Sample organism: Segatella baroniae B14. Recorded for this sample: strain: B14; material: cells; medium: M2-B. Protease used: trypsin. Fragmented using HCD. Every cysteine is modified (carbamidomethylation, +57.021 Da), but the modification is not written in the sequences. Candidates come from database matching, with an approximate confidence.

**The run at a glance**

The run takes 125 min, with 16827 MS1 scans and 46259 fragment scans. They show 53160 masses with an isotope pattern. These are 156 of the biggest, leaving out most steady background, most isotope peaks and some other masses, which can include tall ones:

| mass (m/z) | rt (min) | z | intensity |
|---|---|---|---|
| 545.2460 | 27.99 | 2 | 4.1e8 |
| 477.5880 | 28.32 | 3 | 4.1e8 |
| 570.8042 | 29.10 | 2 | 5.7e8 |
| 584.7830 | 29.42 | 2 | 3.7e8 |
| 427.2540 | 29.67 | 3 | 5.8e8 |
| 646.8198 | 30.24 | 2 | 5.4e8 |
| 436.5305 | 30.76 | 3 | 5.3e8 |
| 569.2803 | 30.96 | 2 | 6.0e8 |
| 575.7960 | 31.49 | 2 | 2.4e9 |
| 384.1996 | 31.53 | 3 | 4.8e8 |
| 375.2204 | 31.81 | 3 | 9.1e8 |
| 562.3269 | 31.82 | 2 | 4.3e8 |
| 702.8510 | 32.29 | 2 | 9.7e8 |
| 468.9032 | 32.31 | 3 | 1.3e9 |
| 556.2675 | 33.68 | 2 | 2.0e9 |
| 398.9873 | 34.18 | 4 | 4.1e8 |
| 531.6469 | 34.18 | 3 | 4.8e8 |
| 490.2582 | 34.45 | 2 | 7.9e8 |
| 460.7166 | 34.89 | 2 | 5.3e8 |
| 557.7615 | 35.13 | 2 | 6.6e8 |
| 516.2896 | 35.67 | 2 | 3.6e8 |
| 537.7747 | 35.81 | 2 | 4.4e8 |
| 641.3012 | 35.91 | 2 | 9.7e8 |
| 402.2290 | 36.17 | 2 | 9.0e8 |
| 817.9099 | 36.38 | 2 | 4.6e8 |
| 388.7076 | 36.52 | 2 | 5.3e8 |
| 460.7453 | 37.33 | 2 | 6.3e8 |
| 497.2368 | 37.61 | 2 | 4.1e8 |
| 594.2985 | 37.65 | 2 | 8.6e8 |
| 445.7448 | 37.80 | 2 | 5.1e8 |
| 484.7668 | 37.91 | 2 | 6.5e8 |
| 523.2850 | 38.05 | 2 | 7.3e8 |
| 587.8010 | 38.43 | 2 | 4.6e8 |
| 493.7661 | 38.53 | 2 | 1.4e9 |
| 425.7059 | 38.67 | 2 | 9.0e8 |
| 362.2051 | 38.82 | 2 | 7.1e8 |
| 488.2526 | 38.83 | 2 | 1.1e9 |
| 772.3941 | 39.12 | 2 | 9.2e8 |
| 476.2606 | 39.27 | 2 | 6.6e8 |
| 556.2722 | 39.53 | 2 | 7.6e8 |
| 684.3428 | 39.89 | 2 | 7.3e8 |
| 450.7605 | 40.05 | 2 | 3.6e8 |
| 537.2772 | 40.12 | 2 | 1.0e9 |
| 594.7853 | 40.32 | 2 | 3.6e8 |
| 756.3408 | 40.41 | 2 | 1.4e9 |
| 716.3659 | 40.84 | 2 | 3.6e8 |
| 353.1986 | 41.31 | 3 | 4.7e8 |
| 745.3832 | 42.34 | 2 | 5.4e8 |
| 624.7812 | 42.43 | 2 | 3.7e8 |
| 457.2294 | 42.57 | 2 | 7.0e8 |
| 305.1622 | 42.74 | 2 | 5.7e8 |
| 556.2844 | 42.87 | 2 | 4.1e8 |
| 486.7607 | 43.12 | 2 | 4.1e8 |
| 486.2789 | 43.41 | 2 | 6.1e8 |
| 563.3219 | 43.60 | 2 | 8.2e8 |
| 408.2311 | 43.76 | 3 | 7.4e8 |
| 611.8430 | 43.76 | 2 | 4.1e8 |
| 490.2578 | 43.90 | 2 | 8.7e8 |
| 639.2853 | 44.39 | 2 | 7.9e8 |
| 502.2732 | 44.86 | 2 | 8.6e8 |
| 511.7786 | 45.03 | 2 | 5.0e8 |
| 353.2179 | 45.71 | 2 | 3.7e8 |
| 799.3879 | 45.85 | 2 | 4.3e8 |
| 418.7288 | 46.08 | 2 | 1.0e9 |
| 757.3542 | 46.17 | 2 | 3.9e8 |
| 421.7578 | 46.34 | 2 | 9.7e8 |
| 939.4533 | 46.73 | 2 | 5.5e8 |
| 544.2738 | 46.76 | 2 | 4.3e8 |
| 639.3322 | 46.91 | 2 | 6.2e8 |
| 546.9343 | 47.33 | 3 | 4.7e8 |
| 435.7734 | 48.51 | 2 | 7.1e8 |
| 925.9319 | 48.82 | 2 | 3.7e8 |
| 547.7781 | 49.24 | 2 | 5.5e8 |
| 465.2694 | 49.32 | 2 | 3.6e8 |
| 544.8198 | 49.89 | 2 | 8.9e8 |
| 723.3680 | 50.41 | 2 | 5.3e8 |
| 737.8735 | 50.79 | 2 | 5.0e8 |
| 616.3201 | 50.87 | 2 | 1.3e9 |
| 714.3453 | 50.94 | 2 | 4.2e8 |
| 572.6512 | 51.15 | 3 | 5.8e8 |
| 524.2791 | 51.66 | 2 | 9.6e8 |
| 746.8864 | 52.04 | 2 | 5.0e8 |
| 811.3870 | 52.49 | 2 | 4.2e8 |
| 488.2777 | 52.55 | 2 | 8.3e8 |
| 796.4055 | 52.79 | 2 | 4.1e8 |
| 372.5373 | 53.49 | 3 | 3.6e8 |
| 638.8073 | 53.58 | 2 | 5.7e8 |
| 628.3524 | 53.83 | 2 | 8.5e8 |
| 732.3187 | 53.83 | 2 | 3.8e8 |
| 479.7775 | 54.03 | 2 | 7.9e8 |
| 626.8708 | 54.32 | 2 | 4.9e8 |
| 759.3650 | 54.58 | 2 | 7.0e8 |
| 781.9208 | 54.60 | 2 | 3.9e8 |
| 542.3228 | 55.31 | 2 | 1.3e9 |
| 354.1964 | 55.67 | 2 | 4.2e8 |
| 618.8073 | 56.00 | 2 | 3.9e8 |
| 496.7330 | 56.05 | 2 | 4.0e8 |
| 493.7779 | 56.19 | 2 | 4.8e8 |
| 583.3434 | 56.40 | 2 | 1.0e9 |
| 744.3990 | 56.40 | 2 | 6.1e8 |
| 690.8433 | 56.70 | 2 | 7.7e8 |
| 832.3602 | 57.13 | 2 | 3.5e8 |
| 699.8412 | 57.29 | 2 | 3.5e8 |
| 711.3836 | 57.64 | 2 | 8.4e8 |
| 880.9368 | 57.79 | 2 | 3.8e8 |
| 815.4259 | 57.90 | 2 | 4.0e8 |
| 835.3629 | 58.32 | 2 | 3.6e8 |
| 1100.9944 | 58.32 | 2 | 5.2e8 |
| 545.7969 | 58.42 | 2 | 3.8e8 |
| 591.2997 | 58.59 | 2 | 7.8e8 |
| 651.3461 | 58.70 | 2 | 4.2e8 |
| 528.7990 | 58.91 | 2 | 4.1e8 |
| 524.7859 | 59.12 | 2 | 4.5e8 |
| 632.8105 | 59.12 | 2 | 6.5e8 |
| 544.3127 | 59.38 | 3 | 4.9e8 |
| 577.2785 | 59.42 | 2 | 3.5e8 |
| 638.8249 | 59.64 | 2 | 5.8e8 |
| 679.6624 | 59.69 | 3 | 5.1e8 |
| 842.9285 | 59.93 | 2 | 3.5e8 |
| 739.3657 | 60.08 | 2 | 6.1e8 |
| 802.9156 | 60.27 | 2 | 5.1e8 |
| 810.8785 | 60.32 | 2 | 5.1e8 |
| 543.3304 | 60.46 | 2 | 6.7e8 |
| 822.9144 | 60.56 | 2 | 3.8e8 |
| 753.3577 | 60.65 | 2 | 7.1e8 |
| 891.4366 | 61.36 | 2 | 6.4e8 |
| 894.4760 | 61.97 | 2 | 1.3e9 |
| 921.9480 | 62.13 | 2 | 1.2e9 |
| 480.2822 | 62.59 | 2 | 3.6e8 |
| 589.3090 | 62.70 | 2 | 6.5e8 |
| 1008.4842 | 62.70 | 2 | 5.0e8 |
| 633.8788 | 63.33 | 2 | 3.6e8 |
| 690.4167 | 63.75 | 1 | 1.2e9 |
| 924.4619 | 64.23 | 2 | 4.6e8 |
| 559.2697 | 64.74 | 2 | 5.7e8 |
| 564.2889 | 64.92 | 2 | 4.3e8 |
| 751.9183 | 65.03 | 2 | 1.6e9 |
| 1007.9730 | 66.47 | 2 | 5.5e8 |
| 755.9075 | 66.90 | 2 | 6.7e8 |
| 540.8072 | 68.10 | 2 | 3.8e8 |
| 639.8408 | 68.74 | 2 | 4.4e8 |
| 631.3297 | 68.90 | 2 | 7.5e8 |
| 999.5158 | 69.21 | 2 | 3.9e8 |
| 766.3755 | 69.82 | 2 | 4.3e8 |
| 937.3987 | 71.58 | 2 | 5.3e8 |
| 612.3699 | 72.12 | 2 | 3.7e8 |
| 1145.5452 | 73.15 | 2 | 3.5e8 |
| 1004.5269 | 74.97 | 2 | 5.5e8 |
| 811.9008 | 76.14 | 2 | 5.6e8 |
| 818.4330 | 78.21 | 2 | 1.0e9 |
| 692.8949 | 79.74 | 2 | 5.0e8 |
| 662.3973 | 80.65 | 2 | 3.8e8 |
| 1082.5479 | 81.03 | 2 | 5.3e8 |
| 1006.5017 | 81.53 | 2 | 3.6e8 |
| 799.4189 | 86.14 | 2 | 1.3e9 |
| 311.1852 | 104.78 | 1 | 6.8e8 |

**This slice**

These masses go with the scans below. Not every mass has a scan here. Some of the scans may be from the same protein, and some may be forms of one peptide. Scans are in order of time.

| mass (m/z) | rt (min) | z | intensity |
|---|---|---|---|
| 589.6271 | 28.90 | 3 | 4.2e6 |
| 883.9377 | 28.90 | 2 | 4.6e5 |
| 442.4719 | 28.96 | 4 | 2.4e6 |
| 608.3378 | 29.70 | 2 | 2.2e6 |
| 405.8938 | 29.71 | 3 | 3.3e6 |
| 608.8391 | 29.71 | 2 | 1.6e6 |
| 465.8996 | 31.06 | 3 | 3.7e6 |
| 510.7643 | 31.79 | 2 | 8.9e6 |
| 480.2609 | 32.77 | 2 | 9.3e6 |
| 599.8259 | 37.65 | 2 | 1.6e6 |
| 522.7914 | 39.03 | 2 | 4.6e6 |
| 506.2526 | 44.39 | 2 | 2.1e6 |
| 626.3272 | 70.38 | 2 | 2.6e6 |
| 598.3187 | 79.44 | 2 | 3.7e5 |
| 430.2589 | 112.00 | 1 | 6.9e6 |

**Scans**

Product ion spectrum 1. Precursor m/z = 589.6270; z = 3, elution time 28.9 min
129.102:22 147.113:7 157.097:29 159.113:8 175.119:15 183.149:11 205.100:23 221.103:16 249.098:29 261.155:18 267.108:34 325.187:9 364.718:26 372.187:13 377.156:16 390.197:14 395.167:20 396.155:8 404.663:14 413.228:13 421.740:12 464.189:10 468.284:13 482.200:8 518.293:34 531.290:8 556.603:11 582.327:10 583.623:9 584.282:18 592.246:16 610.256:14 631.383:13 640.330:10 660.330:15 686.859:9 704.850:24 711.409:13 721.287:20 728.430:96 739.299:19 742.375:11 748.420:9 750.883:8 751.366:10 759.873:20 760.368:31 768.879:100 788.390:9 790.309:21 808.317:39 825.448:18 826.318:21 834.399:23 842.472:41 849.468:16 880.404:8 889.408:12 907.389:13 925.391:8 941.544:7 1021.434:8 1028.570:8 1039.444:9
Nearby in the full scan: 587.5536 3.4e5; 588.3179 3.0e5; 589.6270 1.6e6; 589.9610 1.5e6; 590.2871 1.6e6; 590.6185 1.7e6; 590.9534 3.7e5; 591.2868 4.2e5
Matched peaks:
  147.113 y1 +K
  261.155 y2 +N
  390.197 y3 +E
  518.293 y4 +K
  631.383 y5 +I
  728.430 y6 +P
  364.718 y6^2
  842.472 y7 +N
  421.740 y7^2
  941.544 y8 +V
  1028.570 y9 +S
  686.859 y12^2 +SQE
  750.883 y13^2 +Q
  267.108 b2 +EH
  395.167 b3 +Q
  482.200 b4 +S
  610.256 b5 +Q
  739.299 b6 +E
  1039.444 b9 +SVN
  129.102 y1-H2O
  372.187 y3-H2O
  711.409 y6-NH3
  825.448 y7-NH3
  413.228 y7-NH3^2
  742.375 y13-NH3^2
  249.098 b2-H2O
  377.156 b3-H2O
  464.189 b4-H2O
  592.246 b5-H2O
  721.287 b6-H2O
  808.317 b7-H2O
  404.663 b7-H2O^2
  907.389 b8-H2O
  1021.434 b9-H2O
  583.623 parent-H2O^3
  325.187 internal-NPI
  468.284 internal-PIKE
  582.327 internal-PIKEN
Peptide matches:
1. EHQSQESVNPIKENK (prob. 99%)

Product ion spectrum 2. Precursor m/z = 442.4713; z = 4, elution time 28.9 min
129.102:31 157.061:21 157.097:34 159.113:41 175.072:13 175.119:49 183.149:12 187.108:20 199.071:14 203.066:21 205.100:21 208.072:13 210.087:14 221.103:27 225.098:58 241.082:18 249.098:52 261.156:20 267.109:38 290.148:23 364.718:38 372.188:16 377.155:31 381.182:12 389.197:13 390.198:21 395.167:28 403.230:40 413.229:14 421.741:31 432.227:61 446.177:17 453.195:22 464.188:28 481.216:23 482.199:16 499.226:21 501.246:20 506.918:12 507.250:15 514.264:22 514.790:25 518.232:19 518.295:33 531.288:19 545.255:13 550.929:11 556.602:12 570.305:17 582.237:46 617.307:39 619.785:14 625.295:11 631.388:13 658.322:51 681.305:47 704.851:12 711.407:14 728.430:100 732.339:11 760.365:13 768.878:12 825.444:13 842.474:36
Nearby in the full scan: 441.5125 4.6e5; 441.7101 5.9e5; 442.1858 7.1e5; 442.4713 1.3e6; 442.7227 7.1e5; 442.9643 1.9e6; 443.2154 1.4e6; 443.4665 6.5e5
The same neutral mass as scan 1, at another charge and at about the same time. Shared peaks include scan 1's b4, y2, y3, y4, y6, y6^2, y7 and y7^2.
Matched peaks:
  261.156 y2 +NK
  390.198 y3 +E
  518.295 y4 +K
  728.430 y6 +PI
  364.718 y6^2
  842.474 y7 +N
  421.741 y7^2
  514.790 y9^2 +SV
  267.109 b2 +EH
  395.167 b3 +Q
  482.199 b4 +S
  625.295 b11^2
  129.102 y1-H2O
  372.188 y3-H2O
  711.407 y6-NH3
  825.444 y7-NH3
  413.229 y7-NH3^2
  570.305 y10-H2O^2
  249.098 b2-H2O
  377.155 b3-H2O
  464.188 b4-H2O
  481.216 internal-HQSQ
Peptide matches:
1. EHQSQESVNPIKENK (prob. 99%)

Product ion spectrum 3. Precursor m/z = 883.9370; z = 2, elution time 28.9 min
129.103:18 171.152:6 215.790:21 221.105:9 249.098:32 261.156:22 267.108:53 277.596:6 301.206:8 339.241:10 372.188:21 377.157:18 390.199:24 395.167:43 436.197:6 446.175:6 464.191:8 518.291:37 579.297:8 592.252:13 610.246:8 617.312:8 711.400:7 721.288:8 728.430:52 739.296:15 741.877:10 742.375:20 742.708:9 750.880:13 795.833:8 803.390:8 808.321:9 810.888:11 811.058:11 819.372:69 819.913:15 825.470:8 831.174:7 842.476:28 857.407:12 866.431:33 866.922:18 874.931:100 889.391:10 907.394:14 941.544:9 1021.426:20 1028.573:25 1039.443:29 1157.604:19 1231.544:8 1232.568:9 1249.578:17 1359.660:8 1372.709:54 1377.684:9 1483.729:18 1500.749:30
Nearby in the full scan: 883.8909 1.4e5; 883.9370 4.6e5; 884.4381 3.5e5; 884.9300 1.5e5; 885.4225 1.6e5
The same neutral mass as scan 1, at another charge and at about the same time. The peaks in common include that scan's y2, y3, y4, y6, y7, y8, y9 and y13^2.
Matched peaks:
  261.156 y2 +NK
  390.199 y3 +E
  518.291 y4 +K
  728.430 y6 +PI
  842.476 y7 +N
  941.544 y8 +V
  1028.573 y9 +S
  1157.604 y10 +E
  1372.709 y12 +SQ
  1500.749 y13 +Q
  750.880 y13^2
  267.108 b2 +EH
  395.167 b3 +Q
  610.246 b5 +SQ
  739.296 b6 +E
  1039.443 b9 +SVN
  1249.578 b11 +PI
  1377.684 b12 +K
  810.888 b14^2 +EN
  129.103 y1-H2O
  372.188 y3-H2O
  711.400 y6-NH3
  1483.729 y13-NH3
  741.877 y13-H2O^2
  742.375 y13-NH3^2
  249.098 b2-H2O
  377.157 b3-H2O
  464.191 b4-H2O
  592.252 b5-H2O
  721.288 b6-H2O
  808.321 b7-H2O
  907.394 b8-H2O
  1021.426 b9-H2O
  1232.568 b11-NH3
  1359.660 b12-H2O
  874.931 parent-H2O^2
  339.241 internal-PIK
Peptide matches:
1. EHQSQESVNPIKENK (prob. 99%)

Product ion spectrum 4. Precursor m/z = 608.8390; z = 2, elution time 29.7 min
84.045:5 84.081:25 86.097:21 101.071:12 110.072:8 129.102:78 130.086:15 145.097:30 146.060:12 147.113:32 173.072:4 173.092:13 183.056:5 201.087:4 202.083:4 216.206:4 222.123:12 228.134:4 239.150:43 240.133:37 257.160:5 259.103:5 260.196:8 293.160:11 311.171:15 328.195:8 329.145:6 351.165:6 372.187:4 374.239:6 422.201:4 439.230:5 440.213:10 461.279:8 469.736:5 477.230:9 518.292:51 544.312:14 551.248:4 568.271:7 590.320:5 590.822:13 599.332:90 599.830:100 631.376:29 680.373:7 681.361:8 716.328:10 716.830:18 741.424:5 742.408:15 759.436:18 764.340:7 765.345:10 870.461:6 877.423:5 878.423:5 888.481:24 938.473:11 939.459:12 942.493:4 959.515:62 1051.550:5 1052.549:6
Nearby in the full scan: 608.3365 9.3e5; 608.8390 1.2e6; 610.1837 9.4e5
Matched peaks:
  147.113 y1 +K
  260.196 y2 +I
  374.239 y3 +N
  518.292 y5 +GS
  631.376 y6 +I
  759.436 y7 +Q
  888.481 y8 +E
  959.515 y9 +A
  544.312 y10^2 +K
  257.160 b2 +QK
  328.195 b3 +A
  129.102 y1-H2O
  130.086 y1-NH3
  741.424 y7-H2O
  742.408 y7-NH3
  870.461 y8-H2O
  942.493 y9-NH3
  239.150 b2-H2O
  240.133 b2-NH3
  311.171 b3-NH3
  439.230 b4-H2O
  440.213 b4-NH3
  568.271 b5-NH3
  680.373 b6-H2O
  681.361 b6-NH3
  938.473 b9-H2O
  939.459 b9-NH3
  469.736 b9-H2O^2
  1051.550 b10-H2O
  101.071 a1
  599.332 parent-H2O^2
  599.830 parent-NH3^2
  173.092 internal-AE-CO
  201.087 internal-AE
  202.083 internal-SN
  228.134 internal-NI
  259.103 internal-GSN
  329.145 internal-AEQ
  372.187 internal-IGSN
  84.045 imm(E-H2O)
  84.081 imm(K-NH3)
  86.097 imm(L/I)
  1052.549 b10-H2O 13C
Peptide matches:
1. QKAEQIGSNIK isolated at M+1 (prob. 99%)

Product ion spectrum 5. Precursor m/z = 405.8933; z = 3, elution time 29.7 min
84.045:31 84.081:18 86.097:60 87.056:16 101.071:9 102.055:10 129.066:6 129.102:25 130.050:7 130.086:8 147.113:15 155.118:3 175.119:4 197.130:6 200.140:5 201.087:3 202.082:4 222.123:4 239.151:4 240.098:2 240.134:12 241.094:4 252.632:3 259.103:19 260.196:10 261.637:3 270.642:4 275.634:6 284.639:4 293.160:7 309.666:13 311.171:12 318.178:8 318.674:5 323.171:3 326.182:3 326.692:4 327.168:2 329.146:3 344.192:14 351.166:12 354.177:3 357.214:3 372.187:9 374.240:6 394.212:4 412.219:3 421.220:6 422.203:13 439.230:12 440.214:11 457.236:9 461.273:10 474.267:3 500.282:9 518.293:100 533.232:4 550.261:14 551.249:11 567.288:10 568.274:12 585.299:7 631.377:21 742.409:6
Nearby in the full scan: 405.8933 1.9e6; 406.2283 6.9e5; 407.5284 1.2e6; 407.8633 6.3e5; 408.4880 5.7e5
Matched peaks:
  147.113 y1 +K
  260.196 y2 +I
  374.240 y3 +N
  461.273 y4 +S
  518.293 y5 +G
  631.377 y6 +I
  457.236 b4
  585.299 b5 +Q
  129.102 y1-H2O
  130.086 y1-NH3
  357.214 y3-NH3
  500.282 y5-H2O
  742.409 y7-NH3
  239.151 b2-H2O
  240.134 b2-NH3
  311.171 b3-NH3
  439.230 b4-H2O
  440.214 b4-NH3
  567.288 b5-H2O
  568.274 b5-NH3
  284.639 b5-NH3^2
  101.071 a1
  200.140 internal-KA
  201.087 internal-AE
  202.082 internal-SN
  241.094 internal-GSN-H2O
  259.103 internal-GSN
  329.146 internal-AEQ
  372.187 internal-IGSN
  84.045 imm(E-H2O)
  84.081 imm(K-NH3)
  86.097 imm(L/I)
  87.056 imm(N)
  102.055 imm(E)
Peptide matches:
1. QKAEQIGSNIK (prob. 99%)

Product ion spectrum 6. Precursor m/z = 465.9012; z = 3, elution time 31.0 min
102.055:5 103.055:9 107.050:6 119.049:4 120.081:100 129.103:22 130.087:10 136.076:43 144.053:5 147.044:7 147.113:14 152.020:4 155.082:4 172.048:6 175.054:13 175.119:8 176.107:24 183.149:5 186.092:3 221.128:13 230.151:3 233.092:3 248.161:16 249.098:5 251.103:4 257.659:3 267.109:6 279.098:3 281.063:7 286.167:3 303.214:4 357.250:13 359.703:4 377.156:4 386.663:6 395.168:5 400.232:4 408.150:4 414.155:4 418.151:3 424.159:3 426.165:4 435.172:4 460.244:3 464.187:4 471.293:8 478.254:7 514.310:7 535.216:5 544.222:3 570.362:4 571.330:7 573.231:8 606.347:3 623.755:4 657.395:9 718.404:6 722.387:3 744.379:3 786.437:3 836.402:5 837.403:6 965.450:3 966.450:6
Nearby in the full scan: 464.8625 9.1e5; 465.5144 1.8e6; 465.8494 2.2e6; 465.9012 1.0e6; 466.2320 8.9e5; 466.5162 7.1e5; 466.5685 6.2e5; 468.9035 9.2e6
Compared with scan 2, the neutral mass is about 371.17 Da lighter. Recurring here: scan 2's b2 and b3. Moved by the same mass: scan 2's y6 to 357.250 (y3 here), y7 to 471.293 (y4 here).
Matched peaks:
  147.113 y1 +K
  357.250 y3 +PI
  471.293 y4 +N
  570.362 y5 +V
  657.395 y6 +S
  786.437 y7 +E
  267.109 b2 +EH
  395.168 b3 +Q
  129.103 y1-H2O
  130.087 y1-NH3
  249.098 b2-H2O
  377.156 b3-H2O
  464.187 b4-H2O
  233.092 b4-NH3^2
  102.055 a1
Peptide matches:
1. EHQSQESVNPIK (prob. 99%)

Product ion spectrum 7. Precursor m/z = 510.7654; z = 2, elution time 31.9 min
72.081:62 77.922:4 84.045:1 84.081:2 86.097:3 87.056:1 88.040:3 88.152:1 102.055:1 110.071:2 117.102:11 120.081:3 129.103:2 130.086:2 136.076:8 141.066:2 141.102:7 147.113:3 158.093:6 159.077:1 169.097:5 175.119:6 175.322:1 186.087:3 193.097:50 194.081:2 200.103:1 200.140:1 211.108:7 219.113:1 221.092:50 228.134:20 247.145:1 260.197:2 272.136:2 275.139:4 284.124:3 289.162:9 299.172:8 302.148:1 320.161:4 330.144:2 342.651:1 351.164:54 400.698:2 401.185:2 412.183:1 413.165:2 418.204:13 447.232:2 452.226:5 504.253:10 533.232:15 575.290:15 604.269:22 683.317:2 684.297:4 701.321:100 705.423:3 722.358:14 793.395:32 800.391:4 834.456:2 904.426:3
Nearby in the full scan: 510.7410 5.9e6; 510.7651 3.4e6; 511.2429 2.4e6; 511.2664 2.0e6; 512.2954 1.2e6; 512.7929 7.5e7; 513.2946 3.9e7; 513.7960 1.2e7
Matched peaks:
  175.119 y1 +R
  447.232 y4 +GNT
  504.253 y5 +G
  575.290 y6 +A
  722.358 y7 +F
  793.395 y8 +A
  228.134 b2 +VQ
  299.172 b3 +A
  158.093 y1-NH3
  904.426 y9-NH3
  452.226 y9-H2O^2
  211.108 b2-NH3
  200.140 a2
  186.087 internal-AGG
  330.144 internal-GGNT
  72.081 imm(V)
  84.045 imm(Q-NH3)
  87.056 imm(N)
  120.081 imm(F)
Peptide matches:
1. VQAFAGGNTR (prob. 95%)
Probably mixed in: GYVPADENR/2 at m/z 510.74, with b2 221.092, y2 289.162, b3 320.161, y3 418.204, y4 533.232, y5 604.269, y6 701.321, y7 800.391

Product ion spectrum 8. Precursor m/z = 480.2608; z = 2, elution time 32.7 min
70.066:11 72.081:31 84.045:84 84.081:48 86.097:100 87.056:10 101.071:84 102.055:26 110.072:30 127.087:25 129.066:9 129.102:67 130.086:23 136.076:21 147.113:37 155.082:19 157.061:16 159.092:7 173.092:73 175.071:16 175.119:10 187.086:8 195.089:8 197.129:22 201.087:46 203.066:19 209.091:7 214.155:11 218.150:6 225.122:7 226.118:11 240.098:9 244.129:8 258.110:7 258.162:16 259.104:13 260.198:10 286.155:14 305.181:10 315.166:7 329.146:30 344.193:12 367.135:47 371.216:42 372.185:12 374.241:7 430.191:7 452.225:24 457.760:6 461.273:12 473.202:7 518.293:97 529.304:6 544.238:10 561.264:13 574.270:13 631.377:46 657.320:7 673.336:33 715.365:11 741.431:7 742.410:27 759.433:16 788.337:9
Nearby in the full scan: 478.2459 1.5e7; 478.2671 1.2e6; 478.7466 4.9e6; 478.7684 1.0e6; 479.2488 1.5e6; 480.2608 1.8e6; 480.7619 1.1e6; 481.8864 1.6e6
Relative to scan 5, this peptide measures about 256.15 Da lighter. Recurring here: that scan's y1, y2, y3, y4, y5 and y6. Moved by the same mass: scan 5's b4 to 201.087 (b2 here), b5 to 329.146 (b3 here).
Matched peaks:
  147.113 y1 +K
  260.198 y2 +I
  374.241 y3 +N
  461.273 y4 +S
  518.293 y5 +G
  631.377 y6 +I
  759.433 y7 +Q
  201.087 b2 +AE
  329.146 b3 +Q
  129.102 y1-H2O
  130.086 y1-NH3
  741.431 y7-H2O
  742.410 y7-NH3
  371.216 y7-H2O^2
  173.092 a2
  259.104 internal-GSN
  315.166 internal-SNI
  372.185 internal-IGSN
  84.045 imm(E-H2O)
  84.081 imm(K-NH3)
  86.097 imm(L/I)
  87.056 imm(N)
  101.071 imm(Q)
  102.055 imm(E)
Peptide matches:
1. AEQIGSNIK (prob. 99%)

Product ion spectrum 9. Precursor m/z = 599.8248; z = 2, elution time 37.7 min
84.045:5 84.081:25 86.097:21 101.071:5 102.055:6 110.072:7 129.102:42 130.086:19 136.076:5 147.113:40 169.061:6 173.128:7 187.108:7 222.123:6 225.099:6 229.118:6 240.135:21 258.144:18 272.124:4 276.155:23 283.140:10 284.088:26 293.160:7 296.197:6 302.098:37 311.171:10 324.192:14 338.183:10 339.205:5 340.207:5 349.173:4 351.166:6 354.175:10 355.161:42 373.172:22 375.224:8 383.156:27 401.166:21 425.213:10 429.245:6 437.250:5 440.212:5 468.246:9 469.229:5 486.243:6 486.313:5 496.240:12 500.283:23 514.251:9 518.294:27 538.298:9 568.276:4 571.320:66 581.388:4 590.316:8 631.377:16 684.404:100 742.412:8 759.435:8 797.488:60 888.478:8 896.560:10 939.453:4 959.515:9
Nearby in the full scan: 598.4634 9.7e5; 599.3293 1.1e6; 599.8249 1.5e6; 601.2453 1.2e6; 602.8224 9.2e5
Against scan 5, the neutral mass is about 17.02 Da lighter. The peaks in common include that scan's y1, y5 and y6. Shifted by that mass: scan 5's b4 to 440.212, b5 to 568.276.
Matched peaks:
  147.113 y1 +K
  518.294 y5
  631.377 y6 +I
  759.435 y7 +Q
  888.478 y8 +E
  959.515 y9 +A
  240.135 b2 +[-17.0265]-QK
  311.171 b3 +A
  440.212 b4 +E
  568.276 b5 +Q
  939.453 b9
  129.102 y1-H2O
  130.086 y1-NH3
  500.283 y5-H2O
  742.412 y7-NH3
  222.123 b2-H2O
  293.160 b3-H2O
  84.045 a1
  258.144 internal-IGS
  84.081 imm(K-NH3)
  86.097 imm(L/I)
  101.071 imm(Q)
  102.055 imm(E)
Peptide matches:
1. [-17.0265]-QKAEQIGSNIK (prob. 99%)

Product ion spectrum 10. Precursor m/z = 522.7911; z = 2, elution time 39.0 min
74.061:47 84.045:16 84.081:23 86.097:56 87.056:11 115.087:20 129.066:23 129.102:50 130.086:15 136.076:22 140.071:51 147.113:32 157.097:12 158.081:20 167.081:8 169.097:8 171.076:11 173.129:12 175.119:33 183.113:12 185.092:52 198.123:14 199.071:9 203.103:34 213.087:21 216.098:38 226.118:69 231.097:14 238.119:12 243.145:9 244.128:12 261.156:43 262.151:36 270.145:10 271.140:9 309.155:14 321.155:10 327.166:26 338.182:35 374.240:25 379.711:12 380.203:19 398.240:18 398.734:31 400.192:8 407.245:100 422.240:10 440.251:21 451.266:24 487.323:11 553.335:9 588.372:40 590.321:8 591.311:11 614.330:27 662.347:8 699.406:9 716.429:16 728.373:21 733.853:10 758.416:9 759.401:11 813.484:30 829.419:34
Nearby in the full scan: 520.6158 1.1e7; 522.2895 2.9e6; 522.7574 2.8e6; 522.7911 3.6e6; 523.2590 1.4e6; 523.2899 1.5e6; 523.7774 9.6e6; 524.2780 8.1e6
Matched peaks:
  147.113 y1 +K
  261.156 y2 +N
  374.240 y3 +I
  487.323 y4 +I
  588.372 y5 +T
  716.429 y6 +Q
  813.484 y7 +P
  407.245 y7^2
  231.097 b2 +ET
  129.102 y1-H2O
  130.086 y1-NH3
  243.145 y2-H2O
  244.128 y2-NH3
  699.406 y6-NH3
  398.240 y7-H2O^2
  398.734 y7-NH3^2
  213.087 b2-H2O
  203.103 a2
  309.155 internal-TPQ-H2O
  327.166 internal-TPQ
  440.251 internal-PQTI
  553.335 internal-PQTII
  74.061 imm(T)
  84.045 imm(E-H2O)
  84.081 imm(K-NH3)
  86.097 imm(L/I)
  87.056 imm(N)
Peptide matches:
1. ETPQTIINK isolated at M+1 (prob. 99%)

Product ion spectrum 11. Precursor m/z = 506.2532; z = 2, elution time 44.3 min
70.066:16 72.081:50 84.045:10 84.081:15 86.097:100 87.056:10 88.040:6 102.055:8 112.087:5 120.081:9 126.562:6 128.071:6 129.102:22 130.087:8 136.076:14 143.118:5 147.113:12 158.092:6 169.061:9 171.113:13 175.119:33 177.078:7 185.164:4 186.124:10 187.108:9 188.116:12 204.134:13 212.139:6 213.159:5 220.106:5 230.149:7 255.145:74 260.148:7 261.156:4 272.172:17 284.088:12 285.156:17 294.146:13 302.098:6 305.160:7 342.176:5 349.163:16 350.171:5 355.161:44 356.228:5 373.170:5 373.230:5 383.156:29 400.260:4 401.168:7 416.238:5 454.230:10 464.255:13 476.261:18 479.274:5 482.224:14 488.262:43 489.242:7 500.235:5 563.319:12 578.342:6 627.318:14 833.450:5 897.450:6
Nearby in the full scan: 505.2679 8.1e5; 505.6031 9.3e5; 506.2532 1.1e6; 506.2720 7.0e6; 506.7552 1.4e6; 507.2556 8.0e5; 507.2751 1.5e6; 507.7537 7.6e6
Matched peaks: none
Peptide matches: no confident match

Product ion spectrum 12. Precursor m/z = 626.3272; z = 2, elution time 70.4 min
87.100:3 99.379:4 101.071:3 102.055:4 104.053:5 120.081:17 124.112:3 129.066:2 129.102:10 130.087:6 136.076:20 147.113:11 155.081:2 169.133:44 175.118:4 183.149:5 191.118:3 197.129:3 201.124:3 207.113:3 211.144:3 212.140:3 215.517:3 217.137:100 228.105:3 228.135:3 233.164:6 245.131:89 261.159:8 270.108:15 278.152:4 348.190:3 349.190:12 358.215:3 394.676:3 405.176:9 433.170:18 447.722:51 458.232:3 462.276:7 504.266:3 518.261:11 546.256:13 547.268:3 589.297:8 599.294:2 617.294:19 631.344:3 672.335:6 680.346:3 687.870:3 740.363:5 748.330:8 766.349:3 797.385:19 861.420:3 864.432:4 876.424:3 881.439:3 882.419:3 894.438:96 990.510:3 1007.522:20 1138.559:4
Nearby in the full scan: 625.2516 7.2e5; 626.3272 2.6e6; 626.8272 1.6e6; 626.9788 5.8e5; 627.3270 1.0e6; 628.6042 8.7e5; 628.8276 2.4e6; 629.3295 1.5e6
Matched peaks:
  147.113 y1 +K
  278.152 y2 +M
  349.190 y3 +A
  462.276 y4 +I
  740.363 y6 +DY
  797.385 y7 +G
  894.438 y8 +P
  447.722 y8^2
  1007.522 y9 +L
  504.266 y9^2
  1138.559 y10 +M
  245.131 b2 +IM
  358.215 b3 +L
  129.102 y1-H2O
  130.087 y1-NH3
  876.424 y8-H2O
  217.137 a2
  155.081 internal-PG
  183.149 internal-LP-CO
  211.144 internal-LP
  270.108 internal-PGD
  348.190 internal-YIA
  433.170 internal-PGDY
  546.256 internal-PGDYI
  617.294 internal-PGDYIA
  104.053 imm(M)
  136.076 imm(Y)
Peptide matches:
1. IMLPGDYIAMK (prob. 99%)

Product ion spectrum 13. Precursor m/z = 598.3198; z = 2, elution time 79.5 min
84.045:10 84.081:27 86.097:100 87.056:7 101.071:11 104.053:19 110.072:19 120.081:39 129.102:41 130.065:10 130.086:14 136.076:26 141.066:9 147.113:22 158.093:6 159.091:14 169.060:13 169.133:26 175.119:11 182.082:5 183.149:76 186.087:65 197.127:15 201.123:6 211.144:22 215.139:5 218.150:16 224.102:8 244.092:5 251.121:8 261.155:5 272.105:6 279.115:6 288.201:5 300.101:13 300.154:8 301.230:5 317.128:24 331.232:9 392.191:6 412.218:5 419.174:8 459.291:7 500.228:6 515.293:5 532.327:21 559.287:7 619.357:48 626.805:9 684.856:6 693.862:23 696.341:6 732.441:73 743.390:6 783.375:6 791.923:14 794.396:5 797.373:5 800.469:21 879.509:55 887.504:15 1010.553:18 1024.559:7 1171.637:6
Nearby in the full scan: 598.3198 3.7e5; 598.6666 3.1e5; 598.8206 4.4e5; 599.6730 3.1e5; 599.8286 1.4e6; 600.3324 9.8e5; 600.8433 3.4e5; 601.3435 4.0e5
Matched peaks:
  175.119 y1 +R
  532.327 y4 +PLF
  619.357 y5 +S
  732.441 y6 +L
  879.509 y7 +F
  1010.553 y8 +M
  186.087 b2 +AN
  317.128 b3 +M
  515.293 y4-NH3
  169.060 b2-NH3
  300.101 b3-NH3
  158.093 a2
  183.149 internal-PL-CO
  201.123 internal-LS
  211.144 internal-PL
  251.121 internal-MF-CO
  279.115 internal-MF
  86.097 imm(L/I)
  87.056 imm(N)
  104.053 imm(M)
  120.081 imm(F)
Peptide matches:
1. ANMFLSPLFR (prob. 99%)

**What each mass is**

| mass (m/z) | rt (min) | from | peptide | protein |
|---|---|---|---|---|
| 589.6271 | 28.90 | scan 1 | EHQSQESVNPIKENK | Uncharacterized protein (D8DVS7) |
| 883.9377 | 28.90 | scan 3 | EHQSQESVNPIKENK | Uncharacterized protein (D8DVS7) |
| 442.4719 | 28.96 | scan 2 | EHQSQESVNPIKENK | Uncharacterized protein (D8DVS7) |
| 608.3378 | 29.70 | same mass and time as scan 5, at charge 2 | QKAEQIGSNIK | Uncharacterized protein (D8DVS7) |
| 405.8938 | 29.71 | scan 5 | QKAEQIGSNIK | Uncharacterized protein (D8DVS7) |
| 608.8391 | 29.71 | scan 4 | QKAEQIGSNIK isolated at M+1 | Uncharacterized protein (D8DVS7) |
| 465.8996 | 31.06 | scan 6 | EHQSQESVNPIK | Uncharacterized protein (D8DVS7) |
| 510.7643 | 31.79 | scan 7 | VQAFAGGNTR | Uncharacterized protein (D8DVS7) |
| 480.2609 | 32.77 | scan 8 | AEQIGSNIK | Uncharacterized protein (D8DVS7) |
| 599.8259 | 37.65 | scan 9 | [-17.0265]-QKAEQIGSNIK | Uncharacterized protein (D8DVS7) |
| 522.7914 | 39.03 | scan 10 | ETPQTIINK isolated at M+1 | Uncharacterized protein (D8DVS7) |
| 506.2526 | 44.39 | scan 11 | no label | - |
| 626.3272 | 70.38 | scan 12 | IMLPGDYIAMK | Xylulokinase (D8DV80) |
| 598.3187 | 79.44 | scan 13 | ANMFLSPLFR | Xylulokinase (D8DV80) |
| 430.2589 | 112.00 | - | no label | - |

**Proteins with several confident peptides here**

- Scans 1, 2, 3, 4, 5, 6, 7, 8, 9 and 10: 6 peptides of Uncharacterized protein (PBR_1685, D8DVS7, Segatella baroniae). These scans cover residues 88-111, 151-160 and 164-174 of its 230 residues.
- Scans 12 and 13: 2 peptides of Xylulokinase (PBR_1016, D8DV80, Segatella baroniae). These scans cover residues 160-170 and 413-422 of its 498 residues.